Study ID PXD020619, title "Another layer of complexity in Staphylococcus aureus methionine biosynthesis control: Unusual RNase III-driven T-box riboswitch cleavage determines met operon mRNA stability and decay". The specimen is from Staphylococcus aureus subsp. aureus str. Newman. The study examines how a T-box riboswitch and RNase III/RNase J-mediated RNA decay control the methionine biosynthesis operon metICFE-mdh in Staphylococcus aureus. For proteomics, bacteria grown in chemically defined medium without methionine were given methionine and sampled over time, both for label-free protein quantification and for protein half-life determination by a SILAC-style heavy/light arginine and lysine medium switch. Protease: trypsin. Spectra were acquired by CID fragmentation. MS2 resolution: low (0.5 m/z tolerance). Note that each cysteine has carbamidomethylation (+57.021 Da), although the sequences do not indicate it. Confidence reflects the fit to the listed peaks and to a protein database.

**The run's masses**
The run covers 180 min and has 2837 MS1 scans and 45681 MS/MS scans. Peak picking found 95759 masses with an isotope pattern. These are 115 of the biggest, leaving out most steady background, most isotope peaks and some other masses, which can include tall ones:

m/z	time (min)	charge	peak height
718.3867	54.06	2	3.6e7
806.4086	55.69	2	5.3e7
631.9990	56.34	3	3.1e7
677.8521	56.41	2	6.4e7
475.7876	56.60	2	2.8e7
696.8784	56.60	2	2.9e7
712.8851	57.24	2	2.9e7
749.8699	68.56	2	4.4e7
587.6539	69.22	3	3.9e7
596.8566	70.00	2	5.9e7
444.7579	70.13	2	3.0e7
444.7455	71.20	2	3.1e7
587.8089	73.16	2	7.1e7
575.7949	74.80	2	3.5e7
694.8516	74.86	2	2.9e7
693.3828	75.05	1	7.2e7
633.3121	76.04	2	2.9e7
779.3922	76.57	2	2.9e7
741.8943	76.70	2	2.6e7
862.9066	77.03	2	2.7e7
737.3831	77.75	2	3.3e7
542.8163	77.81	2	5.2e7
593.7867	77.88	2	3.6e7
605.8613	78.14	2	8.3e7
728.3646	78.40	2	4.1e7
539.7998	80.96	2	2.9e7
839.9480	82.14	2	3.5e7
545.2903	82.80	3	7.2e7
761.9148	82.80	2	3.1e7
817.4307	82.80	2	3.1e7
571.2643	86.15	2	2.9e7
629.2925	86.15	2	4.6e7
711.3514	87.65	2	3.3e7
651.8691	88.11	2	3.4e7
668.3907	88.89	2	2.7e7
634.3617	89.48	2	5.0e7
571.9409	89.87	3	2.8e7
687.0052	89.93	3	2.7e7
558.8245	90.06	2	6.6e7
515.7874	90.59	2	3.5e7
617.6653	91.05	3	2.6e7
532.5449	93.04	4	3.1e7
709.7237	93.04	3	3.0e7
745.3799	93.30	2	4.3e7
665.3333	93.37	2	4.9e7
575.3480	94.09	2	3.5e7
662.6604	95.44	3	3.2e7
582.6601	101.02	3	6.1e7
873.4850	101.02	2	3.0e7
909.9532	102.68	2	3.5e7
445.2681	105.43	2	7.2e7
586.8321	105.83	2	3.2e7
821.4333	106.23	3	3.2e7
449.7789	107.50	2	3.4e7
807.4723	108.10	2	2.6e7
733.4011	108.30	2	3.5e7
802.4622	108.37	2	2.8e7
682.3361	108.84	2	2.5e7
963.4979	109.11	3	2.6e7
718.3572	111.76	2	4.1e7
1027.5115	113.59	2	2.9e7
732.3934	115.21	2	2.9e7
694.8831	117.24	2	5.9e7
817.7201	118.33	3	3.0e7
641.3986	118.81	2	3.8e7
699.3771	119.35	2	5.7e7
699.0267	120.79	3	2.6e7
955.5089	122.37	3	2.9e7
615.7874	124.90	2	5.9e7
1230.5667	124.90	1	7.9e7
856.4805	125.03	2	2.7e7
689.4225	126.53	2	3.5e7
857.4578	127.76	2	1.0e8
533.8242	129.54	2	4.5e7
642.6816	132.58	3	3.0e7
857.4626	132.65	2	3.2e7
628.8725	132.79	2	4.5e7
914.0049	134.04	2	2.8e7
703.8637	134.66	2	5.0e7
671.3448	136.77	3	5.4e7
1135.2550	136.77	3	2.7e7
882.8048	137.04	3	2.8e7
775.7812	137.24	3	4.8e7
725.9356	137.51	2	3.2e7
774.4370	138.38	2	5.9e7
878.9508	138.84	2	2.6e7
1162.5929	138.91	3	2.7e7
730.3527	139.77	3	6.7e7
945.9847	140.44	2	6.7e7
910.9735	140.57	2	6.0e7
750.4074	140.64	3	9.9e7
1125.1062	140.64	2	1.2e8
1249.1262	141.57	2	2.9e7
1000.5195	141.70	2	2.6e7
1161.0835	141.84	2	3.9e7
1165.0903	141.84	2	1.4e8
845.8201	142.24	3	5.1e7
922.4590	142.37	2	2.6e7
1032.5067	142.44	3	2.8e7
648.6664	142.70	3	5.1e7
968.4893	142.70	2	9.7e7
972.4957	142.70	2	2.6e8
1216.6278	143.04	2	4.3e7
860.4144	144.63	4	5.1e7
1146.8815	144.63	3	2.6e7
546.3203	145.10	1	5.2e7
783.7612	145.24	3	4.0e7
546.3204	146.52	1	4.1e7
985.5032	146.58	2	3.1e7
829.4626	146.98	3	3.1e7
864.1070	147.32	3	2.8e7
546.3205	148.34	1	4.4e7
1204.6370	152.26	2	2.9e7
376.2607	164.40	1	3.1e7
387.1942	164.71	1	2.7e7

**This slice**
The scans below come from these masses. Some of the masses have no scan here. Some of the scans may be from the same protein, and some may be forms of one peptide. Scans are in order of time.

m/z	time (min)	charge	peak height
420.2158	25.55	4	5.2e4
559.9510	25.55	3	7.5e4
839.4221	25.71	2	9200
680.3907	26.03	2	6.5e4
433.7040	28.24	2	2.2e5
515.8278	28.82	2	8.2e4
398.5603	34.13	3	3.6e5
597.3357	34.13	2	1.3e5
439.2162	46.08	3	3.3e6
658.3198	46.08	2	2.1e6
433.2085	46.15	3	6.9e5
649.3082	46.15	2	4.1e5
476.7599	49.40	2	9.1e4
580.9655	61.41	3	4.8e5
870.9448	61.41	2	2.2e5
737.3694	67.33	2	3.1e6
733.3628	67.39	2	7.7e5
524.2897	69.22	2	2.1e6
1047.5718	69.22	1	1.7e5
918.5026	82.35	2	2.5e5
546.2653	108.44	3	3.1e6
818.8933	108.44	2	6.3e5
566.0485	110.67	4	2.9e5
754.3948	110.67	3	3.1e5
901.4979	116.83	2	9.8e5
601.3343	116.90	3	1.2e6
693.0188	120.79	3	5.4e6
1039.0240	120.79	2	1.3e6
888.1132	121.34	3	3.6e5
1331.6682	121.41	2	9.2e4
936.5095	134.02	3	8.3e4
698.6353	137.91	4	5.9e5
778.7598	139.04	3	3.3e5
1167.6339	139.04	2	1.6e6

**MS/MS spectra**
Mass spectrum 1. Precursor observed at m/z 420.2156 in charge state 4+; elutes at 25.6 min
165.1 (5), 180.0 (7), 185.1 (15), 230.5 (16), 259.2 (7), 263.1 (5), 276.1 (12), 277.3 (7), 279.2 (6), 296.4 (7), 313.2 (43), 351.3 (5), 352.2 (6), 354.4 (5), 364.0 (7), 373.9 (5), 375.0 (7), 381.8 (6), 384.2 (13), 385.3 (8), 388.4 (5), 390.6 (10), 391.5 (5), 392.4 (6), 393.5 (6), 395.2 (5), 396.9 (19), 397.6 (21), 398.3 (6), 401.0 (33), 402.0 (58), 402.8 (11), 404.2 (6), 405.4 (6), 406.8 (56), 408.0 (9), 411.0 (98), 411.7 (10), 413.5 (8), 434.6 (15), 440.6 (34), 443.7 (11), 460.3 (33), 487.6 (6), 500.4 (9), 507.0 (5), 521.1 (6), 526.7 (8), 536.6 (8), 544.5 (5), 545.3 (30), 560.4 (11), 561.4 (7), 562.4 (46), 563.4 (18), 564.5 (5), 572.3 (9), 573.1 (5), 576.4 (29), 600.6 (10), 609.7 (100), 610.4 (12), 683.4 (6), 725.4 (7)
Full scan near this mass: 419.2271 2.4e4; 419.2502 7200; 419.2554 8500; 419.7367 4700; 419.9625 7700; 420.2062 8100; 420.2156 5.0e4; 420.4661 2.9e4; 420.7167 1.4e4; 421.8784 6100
Candidate peptides:
- VK[+8.0142]SDNNK[+8.0142]ATDEFQR[+10.0083]	99%
From: Small ribosomal subunit protein bS6 (rpsF, A6QE47)
Assignments:
* 185.1 = y1
* 313.2 = y2
* 460.3 = y3
* 402.0 = b7(2+)
* 545.3 = b10(2+)
* 609.7 = b11(2+)
* 683.4 = b12(2+)
* 572.3 = y4-NH3

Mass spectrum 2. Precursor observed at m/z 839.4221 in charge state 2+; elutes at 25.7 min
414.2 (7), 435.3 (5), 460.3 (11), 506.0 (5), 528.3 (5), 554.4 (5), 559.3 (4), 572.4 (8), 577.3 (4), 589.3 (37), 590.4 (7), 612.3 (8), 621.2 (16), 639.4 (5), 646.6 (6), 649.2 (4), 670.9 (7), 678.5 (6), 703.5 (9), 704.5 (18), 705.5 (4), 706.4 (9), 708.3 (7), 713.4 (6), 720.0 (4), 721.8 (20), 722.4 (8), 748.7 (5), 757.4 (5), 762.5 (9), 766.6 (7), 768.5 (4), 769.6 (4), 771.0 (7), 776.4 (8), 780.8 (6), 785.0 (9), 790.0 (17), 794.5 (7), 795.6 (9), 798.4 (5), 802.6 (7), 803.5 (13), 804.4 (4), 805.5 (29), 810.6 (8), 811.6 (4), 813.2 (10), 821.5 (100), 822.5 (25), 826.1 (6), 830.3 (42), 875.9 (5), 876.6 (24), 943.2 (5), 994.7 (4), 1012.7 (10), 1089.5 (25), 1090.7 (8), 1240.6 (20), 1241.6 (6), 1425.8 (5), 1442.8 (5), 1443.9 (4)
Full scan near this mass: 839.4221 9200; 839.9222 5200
Candidate peptides:
- VK[+8.0142]SDNNK[+8.0142]ATDEFQR[+10.0083]	99%
From: Small ribosomal subunit protein bS6 (rpsF, A6QE47)
Assignments:
* 460.3 = y3
* 589.3 = y4
* 704.5 = y5
* 805.5 = y6
* 876.6 = y7
* 1012.7 = y8
* 1240.6 = y10
* 621.2 = y10(2+)
* 678.5 = y11(2+)
* 1442.8 = y12
* 721.8 = y12(2+)
* 790.0 = y13(2+)
* 802.6 = b7
* 1089.5 = b10
* 572.4 = y4-NH3
* 994.7 = y8-H2O
* 1425.8 = y12-NH3
* 649.2 = b6-NH3
* 830.3 = prec-H2O(2+)
* 590.4 = y4 iso1
* 705.5 = y5 iso1
* 1241.6 = y10 iso1
* 1443.9 = y12 iso1

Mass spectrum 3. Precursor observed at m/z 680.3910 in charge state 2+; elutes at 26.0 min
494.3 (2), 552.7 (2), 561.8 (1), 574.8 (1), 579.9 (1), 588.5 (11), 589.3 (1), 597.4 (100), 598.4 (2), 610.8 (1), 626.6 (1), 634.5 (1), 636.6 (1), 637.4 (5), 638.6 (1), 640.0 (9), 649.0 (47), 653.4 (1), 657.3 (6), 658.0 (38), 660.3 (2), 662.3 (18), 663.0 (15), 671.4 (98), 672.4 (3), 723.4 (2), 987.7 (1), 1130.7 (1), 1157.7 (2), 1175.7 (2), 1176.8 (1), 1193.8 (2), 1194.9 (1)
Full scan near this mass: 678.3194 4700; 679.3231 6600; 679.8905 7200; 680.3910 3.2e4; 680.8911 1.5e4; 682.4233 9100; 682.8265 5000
Candidate peptides:
- R[+10.0083]LNYR[+10.0083]PNAVAR[+10.0083]	35%
From: Catabolite control protein A (ccpA, P67655), if the peptide is right
Assignments:
* 637.4 = y6
* 597.4 = y10(2+)
* 1175.7 = b10
* 588.5 = b10(2+)
* 671.4 = prec-H2O(2+)
* 638.6 = y6 iso1

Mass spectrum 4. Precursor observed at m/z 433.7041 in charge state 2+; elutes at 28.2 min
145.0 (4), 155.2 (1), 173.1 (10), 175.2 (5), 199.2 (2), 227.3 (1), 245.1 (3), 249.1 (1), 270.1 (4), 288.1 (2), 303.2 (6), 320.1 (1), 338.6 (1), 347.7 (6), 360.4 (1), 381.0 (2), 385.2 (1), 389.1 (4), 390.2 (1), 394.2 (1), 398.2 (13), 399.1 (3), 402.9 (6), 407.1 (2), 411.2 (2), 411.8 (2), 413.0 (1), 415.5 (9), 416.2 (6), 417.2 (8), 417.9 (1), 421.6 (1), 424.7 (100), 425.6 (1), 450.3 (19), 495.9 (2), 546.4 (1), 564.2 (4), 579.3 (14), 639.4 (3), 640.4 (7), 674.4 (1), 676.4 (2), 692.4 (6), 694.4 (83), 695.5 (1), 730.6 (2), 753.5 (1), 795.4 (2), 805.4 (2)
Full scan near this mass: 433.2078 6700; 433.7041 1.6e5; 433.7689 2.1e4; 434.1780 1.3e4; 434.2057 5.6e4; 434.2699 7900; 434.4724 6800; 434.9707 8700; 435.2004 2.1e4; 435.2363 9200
Candidate peptides:
- ATDEFQR	99%
From: Small ribosomal subunit protein bS6 (rpsF, A6QE47)
Assignments:
* 175.2 = y1
* 303.2 = y2
* 450.3 = y3
* 579.3 = y4
* 694.4 = y5
* 347.7 = y5(2+)
* 398.2 = y6(2+)
* 173.1 = b2
* 288.1 = b3
* 417.2 = b4
* 564.2 = b5
* 692.4 = b6
* 270.1 = b3-H2O
* 145.0 = a2
* 424.7 = prec-H2O(2+)
* 695.5 = y5 iso1

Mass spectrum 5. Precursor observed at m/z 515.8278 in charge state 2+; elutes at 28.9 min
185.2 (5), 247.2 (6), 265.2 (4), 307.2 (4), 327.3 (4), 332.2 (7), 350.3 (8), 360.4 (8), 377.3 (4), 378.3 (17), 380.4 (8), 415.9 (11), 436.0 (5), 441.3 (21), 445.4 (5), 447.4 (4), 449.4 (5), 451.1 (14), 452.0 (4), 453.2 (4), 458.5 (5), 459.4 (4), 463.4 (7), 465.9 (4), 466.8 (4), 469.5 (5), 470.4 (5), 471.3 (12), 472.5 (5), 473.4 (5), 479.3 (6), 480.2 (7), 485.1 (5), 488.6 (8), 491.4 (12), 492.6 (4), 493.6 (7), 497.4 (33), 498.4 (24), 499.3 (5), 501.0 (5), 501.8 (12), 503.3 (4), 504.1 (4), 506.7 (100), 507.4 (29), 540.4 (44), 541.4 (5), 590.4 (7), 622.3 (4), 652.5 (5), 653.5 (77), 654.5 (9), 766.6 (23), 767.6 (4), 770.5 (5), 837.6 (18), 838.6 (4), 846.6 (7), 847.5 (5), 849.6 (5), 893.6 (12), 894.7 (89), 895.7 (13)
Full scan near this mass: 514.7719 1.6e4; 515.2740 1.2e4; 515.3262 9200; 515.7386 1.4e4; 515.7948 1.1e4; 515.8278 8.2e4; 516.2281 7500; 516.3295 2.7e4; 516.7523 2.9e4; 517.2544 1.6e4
Candidate peptides:
- K[+8.0142]GAILVNAAR[+10.0083]	99%
From: D-lactate dehydrogenase (ldhD, P72357)
Assignments:
* 185.2 = y1
* 441.3 = y4
* 540.4 = y5
* 653.5 = y6
* 766.6 = y7
* 837.6 = y8
* 894.7 = y9
* 265.2 = b3
* 378.3 = b4
* 491.4 = b5
* 590.4 = b6
* 846.6 = b9
* 247.2 = b3-H2O
* 360.4 = b4-H2O
* 350.3 = a4
* 463.4 = a5
* 506.7 = prec-H2O(2+)
* 541.4 = y5 iso1
* 654.5 = y6 iso1
* 767.6 = y7 iso1
* 838.6 = y8 iso1
* 895.7 = y9 iso1

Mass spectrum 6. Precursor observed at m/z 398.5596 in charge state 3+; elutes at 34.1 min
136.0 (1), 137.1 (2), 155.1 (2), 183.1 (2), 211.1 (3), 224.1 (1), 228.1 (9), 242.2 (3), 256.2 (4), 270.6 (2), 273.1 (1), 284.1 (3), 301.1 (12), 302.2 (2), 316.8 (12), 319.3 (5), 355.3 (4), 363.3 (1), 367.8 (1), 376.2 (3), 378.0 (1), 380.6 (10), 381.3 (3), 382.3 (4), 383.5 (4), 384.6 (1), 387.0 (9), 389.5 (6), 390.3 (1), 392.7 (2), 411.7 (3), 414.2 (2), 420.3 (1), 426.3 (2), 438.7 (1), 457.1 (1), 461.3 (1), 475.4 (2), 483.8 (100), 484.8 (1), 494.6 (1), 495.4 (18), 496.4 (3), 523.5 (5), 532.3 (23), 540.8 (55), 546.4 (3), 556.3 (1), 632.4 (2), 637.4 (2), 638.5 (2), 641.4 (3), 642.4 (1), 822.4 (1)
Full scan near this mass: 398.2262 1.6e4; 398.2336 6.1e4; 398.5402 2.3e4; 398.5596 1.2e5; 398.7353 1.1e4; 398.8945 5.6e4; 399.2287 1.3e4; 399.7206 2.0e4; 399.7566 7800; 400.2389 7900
Candidate peptides:
- LNYR[+10.0083]PNAVAR[+10.0083]	99%
From: Catabolite control protein A (ccpA, P67655)
Assignments:
* 256.2 = y2
* 355.3 = y3
* 483.8 = y8(2+)
* 540.8 = y9(2+)
* 228.1 = b2
* 211.1 = b2-NH3

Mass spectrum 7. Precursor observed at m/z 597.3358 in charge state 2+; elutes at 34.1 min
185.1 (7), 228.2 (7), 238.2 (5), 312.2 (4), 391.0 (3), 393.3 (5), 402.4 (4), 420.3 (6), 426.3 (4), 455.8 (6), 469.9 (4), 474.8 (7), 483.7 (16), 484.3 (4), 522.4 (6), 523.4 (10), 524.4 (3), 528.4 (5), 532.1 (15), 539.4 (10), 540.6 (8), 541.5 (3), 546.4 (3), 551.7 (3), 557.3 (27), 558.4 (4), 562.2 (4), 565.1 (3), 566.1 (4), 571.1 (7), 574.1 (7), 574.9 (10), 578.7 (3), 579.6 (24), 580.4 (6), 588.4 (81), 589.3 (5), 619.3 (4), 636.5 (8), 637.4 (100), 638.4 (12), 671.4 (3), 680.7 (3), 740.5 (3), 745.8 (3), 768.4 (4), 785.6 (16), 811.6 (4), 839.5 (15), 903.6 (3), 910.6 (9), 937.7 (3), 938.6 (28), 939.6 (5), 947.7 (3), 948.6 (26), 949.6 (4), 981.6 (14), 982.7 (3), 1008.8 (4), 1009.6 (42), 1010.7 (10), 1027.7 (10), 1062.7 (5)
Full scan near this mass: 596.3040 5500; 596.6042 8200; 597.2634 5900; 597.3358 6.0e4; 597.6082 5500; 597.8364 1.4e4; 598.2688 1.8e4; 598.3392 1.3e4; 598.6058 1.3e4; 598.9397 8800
Candidate peptides:
- LNYR[+10.0083]PNAVAR[+10.0083]	99%
From: Catabolite control protein A (ccpA, P67655)
Assignments:
* 185.1 = y1
* 426.3 = y4
* 637.4 = y6
* 402.4 = y7(2+)
* 228.2 = b2
* 557.3 = b4
* 768.4 = b6
* 839.5 = b7
* 938.6 = b8
* 1009.6 = b9
* 238.2 = y2-H2O
* 522.4 = y5-H2O
* 523.4 = y5-NH3
* 948.6 = y8-H2O
* 539.4 = b4-H2O
* 636.5 = b5-H2O
* 740.5 = a6
* 910.6 = a8
* 981.6 = a9
* 588.4 = prec-H2O(2+)
* 524.4 = y5-NH3 iso1
* 558.4 = b4 iso1
* 638.4 = y6 iso1
* 939.6 = b8 iso1
* 1010.7 = b9 iso1

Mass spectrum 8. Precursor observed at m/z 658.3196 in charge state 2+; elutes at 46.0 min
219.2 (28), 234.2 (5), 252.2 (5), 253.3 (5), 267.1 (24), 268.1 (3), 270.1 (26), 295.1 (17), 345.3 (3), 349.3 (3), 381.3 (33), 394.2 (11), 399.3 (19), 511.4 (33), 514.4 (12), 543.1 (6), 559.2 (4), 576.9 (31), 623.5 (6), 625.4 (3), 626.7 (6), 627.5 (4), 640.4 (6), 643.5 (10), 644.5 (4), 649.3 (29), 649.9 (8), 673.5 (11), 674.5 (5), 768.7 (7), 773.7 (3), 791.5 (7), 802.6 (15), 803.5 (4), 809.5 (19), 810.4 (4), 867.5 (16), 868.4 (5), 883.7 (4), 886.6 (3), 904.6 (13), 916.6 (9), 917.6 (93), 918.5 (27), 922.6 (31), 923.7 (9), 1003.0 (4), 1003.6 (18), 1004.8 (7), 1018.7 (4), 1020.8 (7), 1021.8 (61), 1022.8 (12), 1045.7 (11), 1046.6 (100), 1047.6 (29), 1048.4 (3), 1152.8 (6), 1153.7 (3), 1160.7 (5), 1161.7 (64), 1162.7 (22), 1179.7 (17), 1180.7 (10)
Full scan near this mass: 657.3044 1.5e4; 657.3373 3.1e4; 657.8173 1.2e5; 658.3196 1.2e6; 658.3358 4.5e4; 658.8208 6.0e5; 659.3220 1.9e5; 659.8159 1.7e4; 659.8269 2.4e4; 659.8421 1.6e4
Candidate peptides:
- YMVIR[+10.0083]EDEDK[+8.0142]	99%
From: Small ribosomal subunit protein bS6 (rpsF, A6QE47)
Assignments:
* 270.1 = y2
* 399.3 = y3
* 514.4 = y4
* 643.5 = y5
* 809.5 = y6
* 922.6 = y7
* 1021.8 = y8
* 511.4 = y8(2+)
* 1152.8 = y9
* 576.9 = y9(2+)
* 295.1 = b2
* 394.2 = b3
* 673.5 = b5
* 802.6 = b6
* 917.6 = b7
* 1046.6 = b8
* 1161.7 = b9
* 252.2 = y2-H2O
* 253.3 = y2-NH3
* 625.4 = y5-H2O
* 791.5 = y6-H2O
* 904.6 = y7-H2O
* 1003.6 = y8-H2O
* 267.1 = a2
* 1018.7 = a8
* 649.3 = prec-H2O(2+)
* 644.5 = y5 iso1
* 674.5 = b5 iso1
* 803.5 = b6 iso1
* 810.4 = y6 iso1
* 918.5 = b7 iso1
* 923.7 = y7 iso1
* 1004.8 = y8-H2O iso1
* 1022.8 = y8 iso1
* 1047.6 = b8 iso1
* 1153.7 = y9 iso1
* 1162.7 = b9 iso1

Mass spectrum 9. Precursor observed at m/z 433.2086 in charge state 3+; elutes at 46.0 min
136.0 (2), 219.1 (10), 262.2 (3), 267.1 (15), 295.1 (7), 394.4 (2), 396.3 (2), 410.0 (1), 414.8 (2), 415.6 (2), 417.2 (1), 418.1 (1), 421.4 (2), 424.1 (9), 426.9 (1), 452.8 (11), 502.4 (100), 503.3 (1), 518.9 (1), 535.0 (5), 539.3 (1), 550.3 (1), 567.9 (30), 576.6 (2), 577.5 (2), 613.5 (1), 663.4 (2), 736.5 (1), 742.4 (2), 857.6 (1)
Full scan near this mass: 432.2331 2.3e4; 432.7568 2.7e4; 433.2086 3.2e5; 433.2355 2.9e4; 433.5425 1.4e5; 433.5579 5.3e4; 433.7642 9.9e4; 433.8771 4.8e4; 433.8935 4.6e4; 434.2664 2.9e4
Compared with scan 8, the neutral mass is about 18.02 Da lighter. Recurring here: scan 8's b2 and b3. Shifted by that mass, divided by the ion's charge: that scan's y8(2+) to 502.4.
Candidate peptides:
- YMVIREDEDK	99%
From: Small ribosomal subunit protein bS6 (rpsF, A6QE47)
Assignments:
* 262.2 = y2
* 452.8 = y7(2+)
* 502.4 = y8(2+)
* 295.1 = b2
* 394.4 = b3
* 663.4 = b5
* 576.6 = b9(2+)
* 267.1 = a2

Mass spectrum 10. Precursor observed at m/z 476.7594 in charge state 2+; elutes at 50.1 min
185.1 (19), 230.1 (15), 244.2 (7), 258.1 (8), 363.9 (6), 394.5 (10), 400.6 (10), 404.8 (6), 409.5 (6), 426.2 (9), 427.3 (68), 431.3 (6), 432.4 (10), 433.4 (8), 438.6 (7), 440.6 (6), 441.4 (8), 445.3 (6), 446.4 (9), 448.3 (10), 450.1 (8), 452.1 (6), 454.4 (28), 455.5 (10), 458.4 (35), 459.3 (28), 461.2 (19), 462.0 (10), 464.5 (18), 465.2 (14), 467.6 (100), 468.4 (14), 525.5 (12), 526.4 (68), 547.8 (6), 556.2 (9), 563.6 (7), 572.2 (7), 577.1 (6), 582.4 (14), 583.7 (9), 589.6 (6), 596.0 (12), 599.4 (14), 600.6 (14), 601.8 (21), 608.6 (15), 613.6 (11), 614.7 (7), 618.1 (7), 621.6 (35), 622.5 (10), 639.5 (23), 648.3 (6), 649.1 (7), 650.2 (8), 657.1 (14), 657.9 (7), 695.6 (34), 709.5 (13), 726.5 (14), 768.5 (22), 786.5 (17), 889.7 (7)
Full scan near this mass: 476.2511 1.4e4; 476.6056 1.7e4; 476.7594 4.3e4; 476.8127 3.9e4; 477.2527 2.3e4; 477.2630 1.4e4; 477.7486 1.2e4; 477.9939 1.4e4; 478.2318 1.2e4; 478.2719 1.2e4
Candidate peptides:
- R[+10.0083]FPDIER[+10.0083]	95%
From: D-lactate dehydrogenase (ldhD, P72357)
Assignments:
* 185.1 = y1
* 427.3 = y3
* 786.5 = y6
* 526.4 = b4
* 768.5 = b6
* 639.5 = y5 or b5
* 467.6 = prec-H2O(2+)

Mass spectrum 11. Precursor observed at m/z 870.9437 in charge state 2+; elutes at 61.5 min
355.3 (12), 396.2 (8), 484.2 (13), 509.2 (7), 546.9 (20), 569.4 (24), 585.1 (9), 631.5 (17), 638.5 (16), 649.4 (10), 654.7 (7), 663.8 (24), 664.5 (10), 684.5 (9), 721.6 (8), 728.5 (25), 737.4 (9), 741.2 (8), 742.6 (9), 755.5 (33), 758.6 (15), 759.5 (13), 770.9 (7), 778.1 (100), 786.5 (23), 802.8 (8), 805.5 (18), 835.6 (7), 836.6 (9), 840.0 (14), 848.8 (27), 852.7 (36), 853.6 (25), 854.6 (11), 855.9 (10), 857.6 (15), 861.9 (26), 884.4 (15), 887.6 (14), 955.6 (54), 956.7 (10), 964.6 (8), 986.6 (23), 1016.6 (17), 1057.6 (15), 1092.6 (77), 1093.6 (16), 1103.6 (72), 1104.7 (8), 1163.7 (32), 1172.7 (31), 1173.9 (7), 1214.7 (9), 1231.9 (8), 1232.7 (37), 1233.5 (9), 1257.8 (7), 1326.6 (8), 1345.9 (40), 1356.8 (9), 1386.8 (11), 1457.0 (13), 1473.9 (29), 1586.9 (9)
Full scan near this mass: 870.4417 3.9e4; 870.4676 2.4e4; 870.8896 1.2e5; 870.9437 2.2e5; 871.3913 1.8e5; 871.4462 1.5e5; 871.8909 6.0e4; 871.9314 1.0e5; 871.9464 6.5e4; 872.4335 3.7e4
Candidate peptides:
- MK[+8.0142]QLESEQQFESLK[+8.0142]	99%
From: Thioredoxin homolog (NWMN_1637, A0A0H3K931)
Assignments:
* 355.3 = y3
* 631.5 = y5
* 759.5 = y6
* 887.6 = y7
* 1016.6 = y8
* 509.2 = y8(2+)
* 1103.6 = y9
* 1232.7 = y10
* 1345.9 = y11
* 1473.9 = y12
* 805.5 = y13(2+)
* 396.2 = b3
* 638.5 = b5
* 854.6 = b7
* 1257.8 = b10
* 1386.8 = b11
* 1586.9 = b13
* 742.6 = y6-NH3
* 1214.7 = y10-H2O
* 836.6 = b7-H2O
* 964.6 = b8-H2O
* 1092.6 = b9-H2O
* 737.4 = y12(2+) or b12(2+)
* 861.9 = prec-H2O(2+)
* 1104.7 = y9 iso1

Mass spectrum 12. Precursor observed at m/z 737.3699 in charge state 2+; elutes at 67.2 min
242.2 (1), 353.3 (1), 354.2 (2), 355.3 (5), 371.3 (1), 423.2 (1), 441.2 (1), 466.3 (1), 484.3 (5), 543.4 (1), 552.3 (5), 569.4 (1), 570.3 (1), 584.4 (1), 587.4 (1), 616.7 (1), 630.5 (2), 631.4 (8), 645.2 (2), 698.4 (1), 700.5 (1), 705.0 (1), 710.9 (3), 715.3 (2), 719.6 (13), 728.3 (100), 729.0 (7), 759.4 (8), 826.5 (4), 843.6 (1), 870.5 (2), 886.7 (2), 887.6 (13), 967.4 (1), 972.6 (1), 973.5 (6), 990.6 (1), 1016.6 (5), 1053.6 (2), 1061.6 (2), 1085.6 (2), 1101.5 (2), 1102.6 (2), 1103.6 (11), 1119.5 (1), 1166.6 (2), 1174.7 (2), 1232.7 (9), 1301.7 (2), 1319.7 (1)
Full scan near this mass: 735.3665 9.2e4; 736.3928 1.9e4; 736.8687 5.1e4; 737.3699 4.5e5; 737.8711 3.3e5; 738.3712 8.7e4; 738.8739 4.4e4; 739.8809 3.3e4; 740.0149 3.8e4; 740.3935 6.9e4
Against scan 11, the neutral mass is about 267.15 Da lighter. Shared peaks include that scan's y3, y5, y6, y7, y8, y9 and y10. Moved by the same mass: scan 11's b11 to 1119.5 (b9 here).
Candidate peptides:
- QLESEQQFESLK[+8.0142]	99%
From: Thioredoxin homolog (NWMN_1637, A0A0H3K931)
Assignments:
* 355.3 = y3
* 484.3 = y4
* 631.4 = y5
* 759.4 = y6
* 887.6 = y7
* 1016.6 = y8
* 1103.6 = y9
* 552.3 = y9(2+)
* 1232.7 = y10
* 1119.5 = b9
* 870.5 = y7-NH3
* 354.2 = b3-NH3
* 826.5 = b7-NH3
* 973.5 = b8-NH3
* 1101.5 = b9-H2O
* 1102.6 = b9-NH3
* 728.3 = prec-H2O(2+)

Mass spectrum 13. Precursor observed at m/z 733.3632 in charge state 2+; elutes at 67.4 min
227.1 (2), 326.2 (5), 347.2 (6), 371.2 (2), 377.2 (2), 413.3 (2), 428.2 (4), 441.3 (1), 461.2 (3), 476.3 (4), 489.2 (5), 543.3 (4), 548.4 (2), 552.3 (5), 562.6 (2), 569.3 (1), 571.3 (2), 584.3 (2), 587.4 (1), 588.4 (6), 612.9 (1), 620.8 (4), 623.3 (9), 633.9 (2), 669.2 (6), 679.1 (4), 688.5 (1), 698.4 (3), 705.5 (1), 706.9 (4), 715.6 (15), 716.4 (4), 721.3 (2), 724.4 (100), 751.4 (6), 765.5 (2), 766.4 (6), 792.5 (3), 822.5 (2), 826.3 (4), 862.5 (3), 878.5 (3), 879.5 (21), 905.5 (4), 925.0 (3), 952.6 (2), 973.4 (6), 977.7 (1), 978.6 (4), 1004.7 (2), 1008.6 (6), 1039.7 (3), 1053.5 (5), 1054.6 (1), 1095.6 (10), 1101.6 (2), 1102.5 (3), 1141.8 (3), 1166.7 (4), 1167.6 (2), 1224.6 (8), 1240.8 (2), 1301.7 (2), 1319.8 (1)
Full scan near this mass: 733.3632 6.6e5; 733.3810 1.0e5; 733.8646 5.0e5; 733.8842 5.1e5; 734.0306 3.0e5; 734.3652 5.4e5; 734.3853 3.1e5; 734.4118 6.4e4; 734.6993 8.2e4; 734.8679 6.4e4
Against scan 12, the neutral mass is about 8.01 Da lighter. Moved by the same mass: that scan's y3 to 347.2, y4 to 476.3, y5 to 623.3, y6 to 751.4, y7 to 879.5.
Candidate peptides:
- QLESEQQFESLK	99%
From: Thioredoxin homolog (NWMN_1637, A0A0H3K931)
Assignments:
* 347.2 = y3
* 476.3 = y4
* 623.3 = y5
* 751.4 = y6
* 879.5 = y7
* 1008.6 = y8
* 1095.6 = y9
* 1224.6 = y10
* 862.5 = y7-NH3
* 441.3 = b4-NH3
* 569.3 = b5-H2O
* 698.4 = b6-NH3
* 973.4 = b8-NH3
* 1101.6 = b9-H2O
* 1102.5 = b9-NH3
* 1301.7 = b11-H2O
* 724.4 = prec-H2O(2+)

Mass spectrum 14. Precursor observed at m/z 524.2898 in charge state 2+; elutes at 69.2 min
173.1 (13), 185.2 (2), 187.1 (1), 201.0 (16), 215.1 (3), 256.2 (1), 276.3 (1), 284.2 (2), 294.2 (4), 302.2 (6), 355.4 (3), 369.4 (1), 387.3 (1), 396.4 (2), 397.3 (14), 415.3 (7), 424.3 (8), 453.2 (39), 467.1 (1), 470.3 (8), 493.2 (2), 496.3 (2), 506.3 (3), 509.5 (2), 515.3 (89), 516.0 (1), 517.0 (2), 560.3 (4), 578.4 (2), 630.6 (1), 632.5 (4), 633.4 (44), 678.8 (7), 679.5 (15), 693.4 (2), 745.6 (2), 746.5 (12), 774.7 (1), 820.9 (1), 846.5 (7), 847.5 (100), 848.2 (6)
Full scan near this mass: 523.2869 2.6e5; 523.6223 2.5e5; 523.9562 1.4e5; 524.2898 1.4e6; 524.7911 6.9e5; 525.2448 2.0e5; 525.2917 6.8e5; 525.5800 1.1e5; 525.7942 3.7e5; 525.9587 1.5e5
Candidate peptides:
- TVTIYDVAR[+10.0083]	99%
From: Catabolite control protein A (ccpA, P67655)
Assignments:
* 185.2 = y1
* 256.2 = y2
* 355.4 = y3
* 470.3 = y4
* 633.4 = y5
* 746.5 = y6
* 847.5 = y7
* 424.3 = y7(2+)
* 201.0 = b2
* 302.2 = b3
* 415.3 = b4
* 578.4 = b5
* 693.4 = b6
* 284.2 = b3-H2O
* 397.3 = b4-H2O
* 560.3 = b5-H2O
* 173.1 = a2
* 515.3 = prec-H2O(2+)

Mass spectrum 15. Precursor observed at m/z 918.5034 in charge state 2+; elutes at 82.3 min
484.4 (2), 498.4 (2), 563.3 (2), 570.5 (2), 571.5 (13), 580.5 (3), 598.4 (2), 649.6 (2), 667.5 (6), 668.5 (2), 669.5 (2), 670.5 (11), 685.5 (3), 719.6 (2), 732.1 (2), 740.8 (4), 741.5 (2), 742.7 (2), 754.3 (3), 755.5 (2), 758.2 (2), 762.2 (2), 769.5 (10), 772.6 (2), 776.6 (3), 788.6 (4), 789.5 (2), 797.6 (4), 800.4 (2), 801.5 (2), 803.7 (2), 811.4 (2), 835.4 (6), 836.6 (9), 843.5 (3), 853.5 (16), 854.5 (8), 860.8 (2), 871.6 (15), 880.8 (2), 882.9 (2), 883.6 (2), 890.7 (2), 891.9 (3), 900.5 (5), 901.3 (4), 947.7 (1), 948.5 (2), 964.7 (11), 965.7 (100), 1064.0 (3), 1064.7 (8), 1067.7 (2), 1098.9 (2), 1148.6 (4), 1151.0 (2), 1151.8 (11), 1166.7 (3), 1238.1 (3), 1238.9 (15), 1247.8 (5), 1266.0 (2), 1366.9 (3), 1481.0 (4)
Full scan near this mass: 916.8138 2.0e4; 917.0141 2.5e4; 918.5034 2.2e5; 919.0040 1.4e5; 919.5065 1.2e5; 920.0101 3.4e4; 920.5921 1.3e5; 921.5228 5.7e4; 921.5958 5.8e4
Candidate peptides:
- ELINQSSVPVVVSGTNGK[+8.0142]	99%
From: Catabolite control protein A (ccpA, P67655)
Assignments:
* 484.4 = y5
* 571.5 = y6
* 670.5 = y7
* 769.5 = y8
* 965.7 = y10
* 1064.7 = y11
* 1151.8 = y12
* 1238.9 = y13
* 1366.9 = y14
* 1481.0 = y15
* 797.6 = y16(2+)
* 598.4 = b5
* 685.5 = b6
* 871.6 = b8
* 1067.7 = b10
* 1166.7 = b11
* 1266.0 = b12
* 580.5 = b5-H2O
* 667.5 = b6-H2O
* 853.5 = b8-H2O
* 1247.8 = b12-H2O
* 843.5 = a8

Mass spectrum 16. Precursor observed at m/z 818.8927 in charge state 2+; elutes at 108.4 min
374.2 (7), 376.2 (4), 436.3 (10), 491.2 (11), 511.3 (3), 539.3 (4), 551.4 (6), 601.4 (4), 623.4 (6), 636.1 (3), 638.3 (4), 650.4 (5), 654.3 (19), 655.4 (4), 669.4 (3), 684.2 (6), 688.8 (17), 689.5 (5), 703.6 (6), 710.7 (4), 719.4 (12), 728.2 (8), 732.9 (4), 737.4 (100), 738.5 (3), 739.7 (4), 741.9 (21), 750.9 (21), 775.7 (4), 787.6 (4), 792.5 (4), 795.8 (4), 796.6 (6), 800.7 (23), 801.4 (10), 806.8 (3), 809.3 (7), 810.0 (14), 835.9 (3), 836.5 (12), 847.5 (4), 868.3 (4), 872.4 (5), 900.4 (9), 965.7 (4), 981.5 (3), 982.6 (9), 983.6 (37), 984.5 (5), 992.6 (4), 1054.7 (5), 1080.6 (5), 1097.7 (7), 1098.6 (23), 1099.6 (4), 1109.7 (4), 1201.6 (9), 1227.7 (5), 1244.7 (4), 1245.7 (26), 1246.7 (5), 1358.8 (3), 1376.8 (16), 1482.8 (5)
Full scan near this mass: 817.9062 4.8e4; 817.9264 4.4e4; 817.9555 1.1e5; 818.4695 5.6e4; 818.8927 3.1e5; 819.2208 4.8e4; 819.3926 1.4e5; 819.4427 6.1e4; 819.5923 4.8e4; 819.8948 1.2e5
Candidate peptides:
- YPMFDFVSVDR[+10.0083]DK[+8.0142]	99%
From: Thioredoxin homolog (NWMN_1637, A0A0H3K931)
Assignments:
* 436.3 = y3
* 551.4 = y4
* 650.4 = y5
* 737.4 = y6
* 836.5 = y7
* 983.6 = y8
* 1098.6 = y9
* 1245.7 = y10
* 623.4 = y10(2+)
* 1376.8 = y11
* 688.8 = y11(2+)
* 539.3 = b4
* 654.3 = b5
* 801.4 = b6
* 900.4 = b7
* 1201.6 = b10
* 1482.8 = b12
* 741.9 = b12(2+)
* 719.4 = y6-H2O
* 1080.6 = y9-H2O
* 1227.7 = y10-H2O
* 1358.8 = y11-H2O
* 374.2 = b3-H2O
* 511.3 = a4
* 810.0 = prec-H2O(2+)
* 655.4 = b5 iso1
* 738.5 = y6 iso1
* 984.5 = y8 iso1
* 1099.6 = y9 iso1
* 1246.7 = y10 iso1

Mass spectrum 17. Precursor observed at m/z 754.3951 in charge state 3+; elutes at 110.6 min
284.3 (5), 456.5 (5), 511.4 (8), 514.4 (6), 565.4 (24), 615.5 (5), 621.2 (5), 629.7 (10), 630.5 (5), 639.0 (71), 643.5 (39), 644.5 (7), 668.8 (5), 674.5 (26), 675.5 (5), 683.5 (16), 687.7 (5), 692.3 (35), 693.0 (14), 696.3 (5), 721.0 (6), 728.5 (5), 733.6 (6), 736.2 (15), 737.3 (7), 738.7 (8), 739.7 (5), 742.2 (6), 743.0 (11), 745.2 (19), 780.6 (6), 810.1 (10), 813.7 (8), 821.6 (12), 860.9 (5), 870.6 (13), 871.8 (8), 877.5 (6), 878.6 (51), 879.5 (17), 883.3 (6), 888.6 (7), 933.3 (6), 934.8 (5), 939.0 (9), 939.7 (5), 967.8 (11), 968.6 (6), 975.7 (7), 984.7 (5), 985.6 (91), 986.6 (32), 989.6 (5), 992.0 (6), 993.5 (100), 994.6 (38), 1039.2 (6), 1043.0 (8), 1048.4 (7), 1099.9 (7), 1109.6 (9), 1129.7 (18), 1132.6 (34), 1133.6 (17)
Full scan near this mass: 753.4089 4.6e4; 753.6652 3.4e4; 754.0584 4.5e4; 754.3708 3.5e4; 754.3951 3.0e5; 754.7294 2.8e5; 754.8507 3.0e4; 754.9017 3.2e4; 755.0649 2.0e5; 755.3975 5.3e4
Candidate peptides:
- R[+10.0083]LAYEINDFK[+8.0142]DGFYNIVR[+10.0083]	99%
From: Small ribosomal subunit protein bS6 (rpsF, A6QE47)
Assignments:
* 284.3 = y2
* 511.4 = y4
* 674.5 = y5
* 821.6 = y6
* 878.6 = y7
* 993.5 = y8
* 1129.7 = y9
* 565.4 = y9(2+)
* 639.0 = y10(2+)
* 810.1 = y13(2+)
* 514.4 = b4
* 643.5 = b5
* 870.6 = b7
* 985.6 = b8
* 1132.6 = b9
* 692.3 = b11(2+)
* 721.0 = b12(2+)
* 989.6 = b16(2+)
* 683.5 = b11-H2O(2+)
* 644.5 = b5 iso1
* 675.5 = y5 iso1
* 871.8 = b7 iso1
* 879.5 = y7 iso1
* 986.6 = b8 iso1
* 994.6 = y8 iso1
* 1133.6 = b9 iso1

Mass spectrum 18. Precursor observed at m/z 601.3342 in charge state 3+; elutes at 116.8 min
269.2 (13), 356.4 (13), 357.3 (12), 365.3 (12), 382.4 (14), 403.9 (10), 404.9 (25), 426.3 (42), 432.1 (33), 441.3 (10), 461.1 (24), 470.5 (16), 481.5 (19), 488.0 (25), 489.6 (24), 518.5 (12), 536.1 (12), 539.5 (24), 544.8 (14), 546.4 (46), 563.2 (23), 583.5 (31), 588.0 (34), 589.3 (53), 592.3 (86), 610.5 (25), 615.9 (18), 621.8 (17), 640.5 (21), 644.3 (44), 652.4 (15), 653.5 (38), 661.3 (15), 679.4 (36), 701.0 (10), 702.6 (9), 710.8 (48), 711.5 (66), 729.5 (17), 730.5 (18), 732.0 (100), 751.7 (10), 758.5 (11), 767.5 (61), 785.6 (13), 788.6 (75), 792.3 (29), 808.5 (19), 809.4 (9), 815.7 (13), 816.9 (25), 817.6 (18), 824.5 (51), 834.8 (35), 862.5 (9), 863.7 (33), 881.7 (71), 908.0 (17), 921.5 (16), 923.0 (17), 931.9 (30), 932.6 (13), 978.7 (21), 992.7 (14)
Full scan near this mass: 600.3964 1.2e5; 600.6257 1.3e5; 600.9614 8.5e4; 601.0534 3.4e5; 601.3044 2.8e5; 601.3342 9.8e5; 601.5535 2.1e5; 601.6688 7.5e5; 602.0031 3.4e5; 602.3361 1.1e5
Candidate peptides:
- K[+8.0142]AQEDVLEGLTEVLNK[+8.0142]	99%
From: Catabolite control protein A (ccpA, P67655)
Assignments:
* 269.2 = y2
* 382.4 = y3
* 481.5 = y4
* 610.5 = y5
* 711.5 = y6
* 356.4 = y6(2+)
* 881.7 = y8
* 441.3 = y8(2+)
* 679.4 = b6
* 921.5 = b8
* 978.7 = b9
* 546.4 = b10(2+)
* 710.8 = b13(2+)
* 767.5 = b14(2+)
* 365.3 = y3-NH3
* 588.0 = b11-H2O(2+)
* 815.7 = b15-H2O(2+)
* 661.3 = b12(2+) or b6-H2O
* 824.5 = y7 or b15(2+)

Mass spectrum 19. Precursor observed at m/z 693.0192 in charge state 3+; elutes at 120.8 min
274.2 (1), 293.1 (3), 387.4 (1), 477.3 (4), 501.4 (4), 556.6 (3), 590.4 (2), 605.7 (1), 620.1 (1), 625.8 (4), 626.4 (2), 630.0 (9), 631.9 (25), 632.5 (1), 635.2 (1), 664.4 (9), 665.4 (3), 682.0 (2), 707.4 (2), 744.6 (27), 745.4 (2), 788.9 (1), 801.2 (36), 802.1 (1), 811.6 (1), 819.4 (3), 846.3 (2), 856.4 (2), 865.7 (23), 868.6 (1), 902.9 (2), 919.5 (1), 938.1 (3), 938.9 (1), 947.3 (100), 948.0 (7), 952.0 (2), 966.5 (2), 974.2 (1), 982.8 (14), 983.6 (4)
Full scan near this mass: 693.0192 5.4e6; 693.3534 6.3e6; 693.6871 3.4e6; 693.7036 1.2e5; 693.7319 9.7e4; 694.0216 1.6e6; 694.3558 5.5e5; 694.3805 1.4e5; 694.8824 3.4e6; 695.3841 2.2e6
Candidate peptides:
- LAYEINDFKDGFYNIVR	99%
From: Small ribosomal subunit protein bS6 (rpsF, A6QE47)
Assignments:
* 501.4 = y4
* 664.4 = y5
* 556.6 = y9(2+)
* 630.0 = y10(2+)
* 744.6 = y12(2+)
* 801.2 = y13(2+)
* 865.7 = y14(2+)
* 947.3 = y15(2+)
* 631.9 = y15(3+)
* 982.8 = y16(2+)
* 477.3 = b4
* 590.4 = b5
* 819.4 = b7
* 938.1 = y15-H2O(2+)
* 665.4 = y5 iso1

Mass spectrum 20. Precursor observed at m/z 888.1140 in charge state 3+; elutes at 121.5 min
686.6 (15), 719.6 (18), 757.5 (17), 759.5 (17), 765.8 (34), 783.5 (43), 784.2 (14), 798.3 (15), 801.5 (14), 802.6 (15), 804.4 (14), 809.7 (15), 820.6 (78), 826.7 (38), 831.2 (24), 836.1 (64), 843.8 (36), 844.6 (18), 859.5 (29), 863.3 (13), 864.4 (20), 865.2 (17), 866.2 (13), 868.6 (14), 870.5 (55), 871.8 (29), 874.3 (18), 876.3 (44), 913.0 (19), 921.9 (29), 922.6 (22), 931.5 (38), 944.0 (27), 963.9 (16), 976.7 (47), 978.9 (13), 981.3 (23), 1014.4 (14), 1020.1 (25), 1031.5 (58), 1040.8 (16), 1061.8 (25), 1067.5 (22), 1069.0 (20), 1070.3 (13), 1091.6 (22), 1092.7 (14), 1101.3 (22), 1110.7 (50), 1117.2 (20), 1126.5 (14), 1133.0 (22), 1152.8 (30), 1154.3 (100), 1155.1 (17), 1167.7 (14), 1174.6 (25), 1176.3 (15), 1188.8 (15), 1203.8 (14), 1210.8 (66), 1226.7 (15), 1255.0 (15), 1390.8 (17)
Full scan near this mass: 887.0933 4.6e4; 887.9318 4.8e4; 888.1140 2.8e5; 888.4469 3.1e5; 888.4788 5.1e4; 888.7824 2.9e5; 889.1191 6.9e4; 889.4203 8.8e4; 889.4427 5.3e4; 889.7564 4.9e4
Candidate peptides:
- ELLSSATVDQLK[+8.0142]DYDGVTTMQFGK[+8.0142]	99%
From: D-lactate dehydrogenase (ldhD, P72357)
Assignments:
* 820.6 = y7
* 976.7 = y9
* 1091.6 = y10
* 874.3 = y15(2+)
* 931.5 = y16(2+)
* 981.3 = y17(2+)
* 1031.5 = y18(2+)
* 1110.7 = y20(2+)
* 1154.3 = y21(2+)
* 1210.8 = y22(2+)
* 801.5 = b8
* 843.8 = b15(2+)
* 921.9 = b17(2+)
* 1152.8 = b21(2+)
* 1092.7 = y10 iso1

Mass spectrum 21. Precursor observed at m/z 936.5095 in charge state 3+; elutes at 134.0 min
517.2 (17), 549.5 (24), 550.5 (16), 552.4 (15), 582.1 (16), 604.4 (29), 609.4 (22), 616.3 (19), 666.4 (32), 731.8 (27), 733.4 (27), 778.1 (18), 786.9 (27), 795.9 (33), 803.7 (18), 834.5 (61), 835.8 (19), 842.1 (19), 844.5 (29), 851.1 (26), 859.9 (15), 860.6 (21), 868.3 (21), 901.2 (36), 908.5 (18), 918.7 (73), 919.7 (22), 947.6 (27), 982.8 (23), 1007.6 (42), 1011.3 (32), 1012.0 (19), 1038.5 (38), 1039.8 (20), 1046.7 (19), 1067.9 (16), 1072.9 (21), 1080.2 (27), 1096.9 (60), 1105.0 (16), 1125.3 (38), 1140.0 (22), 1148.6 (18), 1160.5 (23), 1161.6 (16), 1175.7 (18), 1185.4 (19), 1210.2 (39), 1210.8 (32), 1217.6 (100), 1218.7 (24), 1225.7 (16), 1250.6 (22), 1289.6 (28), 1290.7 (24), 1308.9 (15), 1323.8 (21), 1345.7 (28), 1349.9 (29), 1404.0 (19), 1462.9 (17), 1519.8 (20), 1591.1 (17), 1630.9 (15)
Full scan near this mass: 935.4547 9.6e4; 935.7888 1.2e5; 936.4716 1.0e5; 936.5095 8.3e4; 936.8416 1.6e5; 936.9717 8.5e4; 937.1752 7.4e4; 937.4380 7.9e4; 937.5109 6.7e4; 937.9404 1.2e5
Candidate peptides:
- LVEMVR[+10.0083]PQLSSVIQPLYDIGAVGM[+15.9949]R[+10.0083]	99%
From: Catabolite control protein A (ccpA, P67655)
Assignments:
* 616.3 = y6
* 844.5 = y8
* 1007.6 = y9
* 1217.6 = y11
* 609.4 = y11(2+)
* 1345.7 = y12
* 1250.6 = b11
* 1349.9 = b12
* 1462.9 = b13
* 731.8 = b13(2+)
* 1591.1 = b14
* 795.9 = b14(2+)
* 901.2 = b16(2+)
* 982.8 = b17(2+)
* 1096.9 = b19(2+)
* 1125.3 = b20(2+)
* 1160.5 = b21(2+)
* 1210.2 = b22(2+)
* 666.4 = b12-H2O(2+)
* 1218.7 = y11 iso1

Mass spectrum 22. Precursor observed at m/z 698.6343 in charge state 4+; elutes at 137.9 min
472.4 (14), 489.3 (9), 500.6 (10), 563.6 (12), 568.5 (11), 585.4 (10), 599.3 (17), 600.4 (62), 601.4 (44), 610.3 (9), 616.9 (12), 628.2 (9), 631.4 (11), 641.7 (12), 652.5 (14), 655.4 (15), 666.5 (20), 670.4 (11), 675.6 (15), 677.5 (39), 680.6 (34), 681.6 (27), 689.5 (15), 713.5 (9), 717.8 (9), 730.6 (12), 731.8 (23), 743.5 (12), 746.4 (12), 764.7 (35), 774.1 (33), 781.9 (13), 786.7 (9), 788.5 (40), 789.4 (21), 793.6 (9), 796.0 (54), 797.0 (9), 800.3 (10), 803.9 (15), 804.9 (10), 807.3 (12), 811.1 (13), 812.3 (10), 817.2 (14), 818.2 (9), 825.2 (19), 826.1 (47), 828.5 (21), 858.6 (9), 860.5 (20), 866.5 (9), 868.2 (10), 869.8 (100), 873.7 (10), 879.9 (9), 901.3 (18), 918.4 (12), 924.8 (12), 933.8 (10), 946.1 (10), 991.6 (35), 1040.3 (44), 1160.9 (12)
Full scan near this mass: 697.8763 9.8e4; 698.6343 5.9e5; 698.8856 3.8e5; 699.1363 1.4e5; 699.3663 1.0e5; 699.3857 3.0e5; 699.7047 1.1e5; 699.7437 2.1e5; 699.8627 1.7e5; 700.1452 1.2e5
Compared with scan 21, the neutral mass is about 16.00 Da lighter. Recurring here: that scan's b14(2+) and b16(2+). Shifted by that mass: scan 21's y6 to 600.4, y8 to 828.5, y9 to 991.6.
Candidate peptides:
- LVEMVR[+10.0083]PQLSSVIQPLYDIGAVGMR[+10.0083]	99%
From: Catabolite control protein A (ccpA, P67655)
Assignments:
* 472.4 = y4
* 600.4 = y6
* 713.5 = y7
* 828.5 = y8
* 991.6 = y9
* 858.6 = y16(2+)
* 774.1 = y21(3+)
* 675.6 = b12(2+)
* 796.0 = b14(2+)
* 901.3 = b16(2+)
* 1040.3 = b18(2+)

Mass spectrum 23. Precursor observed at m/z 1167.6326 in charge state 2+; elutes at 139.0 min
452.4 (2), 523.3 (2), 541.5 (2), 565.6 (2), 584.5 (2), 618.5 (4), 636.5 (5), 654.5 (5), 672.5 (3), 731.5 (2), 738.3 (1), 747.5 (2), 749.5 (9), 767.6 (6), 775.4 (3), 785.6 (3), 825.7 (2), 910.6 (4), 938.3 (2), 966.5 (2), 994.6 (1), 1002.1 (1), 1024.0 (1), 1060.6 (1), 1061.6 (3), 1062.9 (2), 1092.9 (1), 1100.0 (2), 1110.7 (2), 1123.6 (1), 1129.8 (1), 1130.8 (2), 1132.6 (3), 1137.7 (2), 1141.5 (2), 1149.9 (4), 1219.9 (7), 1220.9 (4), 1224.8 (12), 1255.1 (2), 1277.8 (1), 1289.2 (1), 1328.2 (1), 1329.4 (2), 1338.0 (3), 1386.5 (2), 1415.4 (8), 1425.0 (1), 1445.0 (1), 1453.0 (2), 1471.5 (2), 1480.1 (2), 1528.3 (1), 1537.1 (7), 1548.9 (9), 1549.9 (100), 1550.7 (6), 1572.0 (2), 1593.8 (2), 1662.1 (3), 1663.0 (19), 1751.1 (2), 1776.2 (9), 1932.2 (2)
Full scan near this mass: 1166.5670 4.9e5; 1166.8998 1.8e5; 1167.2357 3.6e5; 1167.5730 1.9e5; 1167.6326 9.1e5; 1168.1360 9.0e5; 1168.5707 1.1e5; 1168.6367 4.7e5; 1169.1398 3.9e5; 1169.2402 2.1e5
Candidate peptides:
- TTTVGVIIPDISNIYYSQLAR[+10.0083]	99%
From: Catabolite control protein A (ccpA, P67655)
Assignments:
* 584.5 = y5
* 747.5 = y6
* 910.6 = y7
* 1137.7 = y9
* 1224.8 = y10
* 1549.9 = y13
* 775.4 = y13(2+)
* 1663.0 = y14
* 1776.2 = y15
* 1932.2 = y17
* 672.5 = b7
* 785.6 = b8
* 1110.7 = b11
* 1751.1 = b16
* 541.5 = b6-H2O
* 654.5 = b7-H2O
* 767.6 = b8-H2O

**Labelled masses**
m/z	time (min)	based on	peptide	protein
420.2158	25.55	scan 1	VK[+8.0142]SDNNK[+8.0142]ATDEFQR[+10.0083]	rpsF
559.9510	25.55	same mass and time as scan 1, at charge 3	VK[+8.0142]SDNNK[+8.0142]ATDEFQR[+10.0083]	rpsF
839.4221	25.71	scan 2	VK[+8.0142]SDNNK[+8.0142]ATDEFQR[+10.0083]	rpsF
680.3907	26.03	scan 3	R[+10.0083]LNYR[+10.0083]PNAVAR[+10.0083] (only a guess)	ccpA, if the peptide is right
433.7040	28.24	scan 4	ATDEFQR	rpsF
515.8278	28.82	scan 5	K[+8.0142]GAILVNAAR[+10.0083]	ldhD
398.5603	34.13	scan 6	LNYR[+10.0083]PNAVAR[+10.0083]	ccpA
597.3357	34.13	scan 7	LNYR[+10.0083]PNAVAR[+10.0083]	ccpA
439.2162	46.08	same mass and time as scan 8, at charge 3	YMVIR[+10.0083]EDEDK[+8.0142]	rpsF
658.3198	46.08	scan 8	YMVIR[+10.0083]EDEDK[+8.0142]	rpsF
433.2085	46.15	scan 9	YMVIREDEDK	rpsF
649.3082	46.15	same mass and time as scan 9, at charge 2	YMVIREDEDK	rpsF
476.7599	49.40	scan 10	R[+10.0083]FPDIER[+10.0083]	ldhD
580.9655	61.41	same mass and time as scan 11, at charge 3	MK[+8.0142]QLESEQQFESLK[+8.0142]	Thioredoxin homolog (A0A0H3K931)
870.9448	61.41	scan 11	MK[+8.0142]QLESEQQFESLK[+8.0142]	Thioredoxin homolog (A0A0H3K931)
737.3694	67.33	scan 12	QLESEQQFESLK[+8.0142]	Thioredoxin homolog (A0A0H3K931)
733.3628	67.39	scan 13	QLESEQQFESLK	Thioredoxin homolog (A0A0H3K931)
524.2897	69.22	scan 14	TVTIYDVAR[+10.0083]	ccpA
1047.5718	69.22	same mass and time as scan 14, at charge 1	TVTIYDVAR[+10.0083]	ccpA
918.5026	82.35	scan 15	ELINQSSVPVVVSGTNGK[+8.0142]	ccpA
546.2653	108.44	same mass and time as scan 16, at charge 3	YPMFDFVSVDR[+10.0083]DK[+8.0142]	Thioredoxin homolog (A0A0H3K931)
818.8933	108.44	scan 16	YPMFDFVSVDR[+10.0083]DK[+8.0142]	Thioredoxin homolog (A0A0H3K931)
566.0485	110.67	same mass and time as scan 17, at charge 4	R[+10.0083]LAYEINDFK[+8.0142]DGFYNIVR[+10.0083]	rpsF
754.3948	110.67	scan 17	R[+10.0083]LAYEINDFK[+8.0142]DGFYNIVR[+10.0083]	rpsF
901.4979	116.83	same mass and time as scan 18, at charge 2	K[+8.0142]AQEDVLEGLTEVLNK[+8.0142]	ccpA
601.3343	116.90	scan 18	K[+8.0142]AQEDVLEGLTEVLNK[+8.0142]	ccpA
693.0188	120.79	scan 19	LAYEINDFKDGFYNIVR	rpsF
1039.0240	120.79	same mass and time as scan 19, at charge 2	LAYEINDFKDGFYNIVR	rpsF
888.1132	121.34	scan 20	ELLSSATVDQLK[+8.0142]DYDGVTTMQFGK[+8.0142]	ldhD
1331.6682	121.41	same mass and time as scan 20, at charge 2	ELLSSATVDQLK[+8.0142]DYDGVTTMQFGK[+8.0142]	ldhD
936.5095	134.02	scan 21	LVEMVR[+10.0083]PQLSSVIQPLYDIGAVGM[+15.9949]R[+10.0083]	ccpA
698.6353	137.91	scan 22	LVEMVR[+10.0083]PQLSSVIQPLYDIGAVGMR[+10.0083]	ccpA
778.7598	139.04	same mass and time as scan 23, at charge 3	TTTVGVIIPDISNIYYSQLAR[+10.0083]	ccpA
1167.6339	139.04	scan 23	TTTVGVIIPDISNIYYSQLAR[+10.0083]	ccpA

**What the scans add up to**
- Scans 1, 2, 4, 8, 9, 17 and 19: 5 peptides of Small ribosomal subunit protein bS6 (rpsF, A6QE47). These scans cover residues 47-78 and 89-98 of its 98 residues.
- Scans 5, 10 and 20: 3 peptides of D-lactate dehydrogenase (ldhD, P72357). These scans cover residues 33-56, 120-126 and 226-235 of its 330 residues.
- Scans 6, 7, 14, 15, 18, 21, 22 and 23: 6 peptides of Catabolite control protein A (ccpA, P67655). These scans cover residues 2-10, 44-53, 60-80, 133-150, 190-205 and 276-300 of its 329 residues. Scan 3 may belong here too.
- Scans 11, 12, 13 and 16: 3 peptides of Thioredoxin homolog (NWMN_1637, A0A0H3K931). These scans cover residues 1-14 and 44-56 of its 103 residues.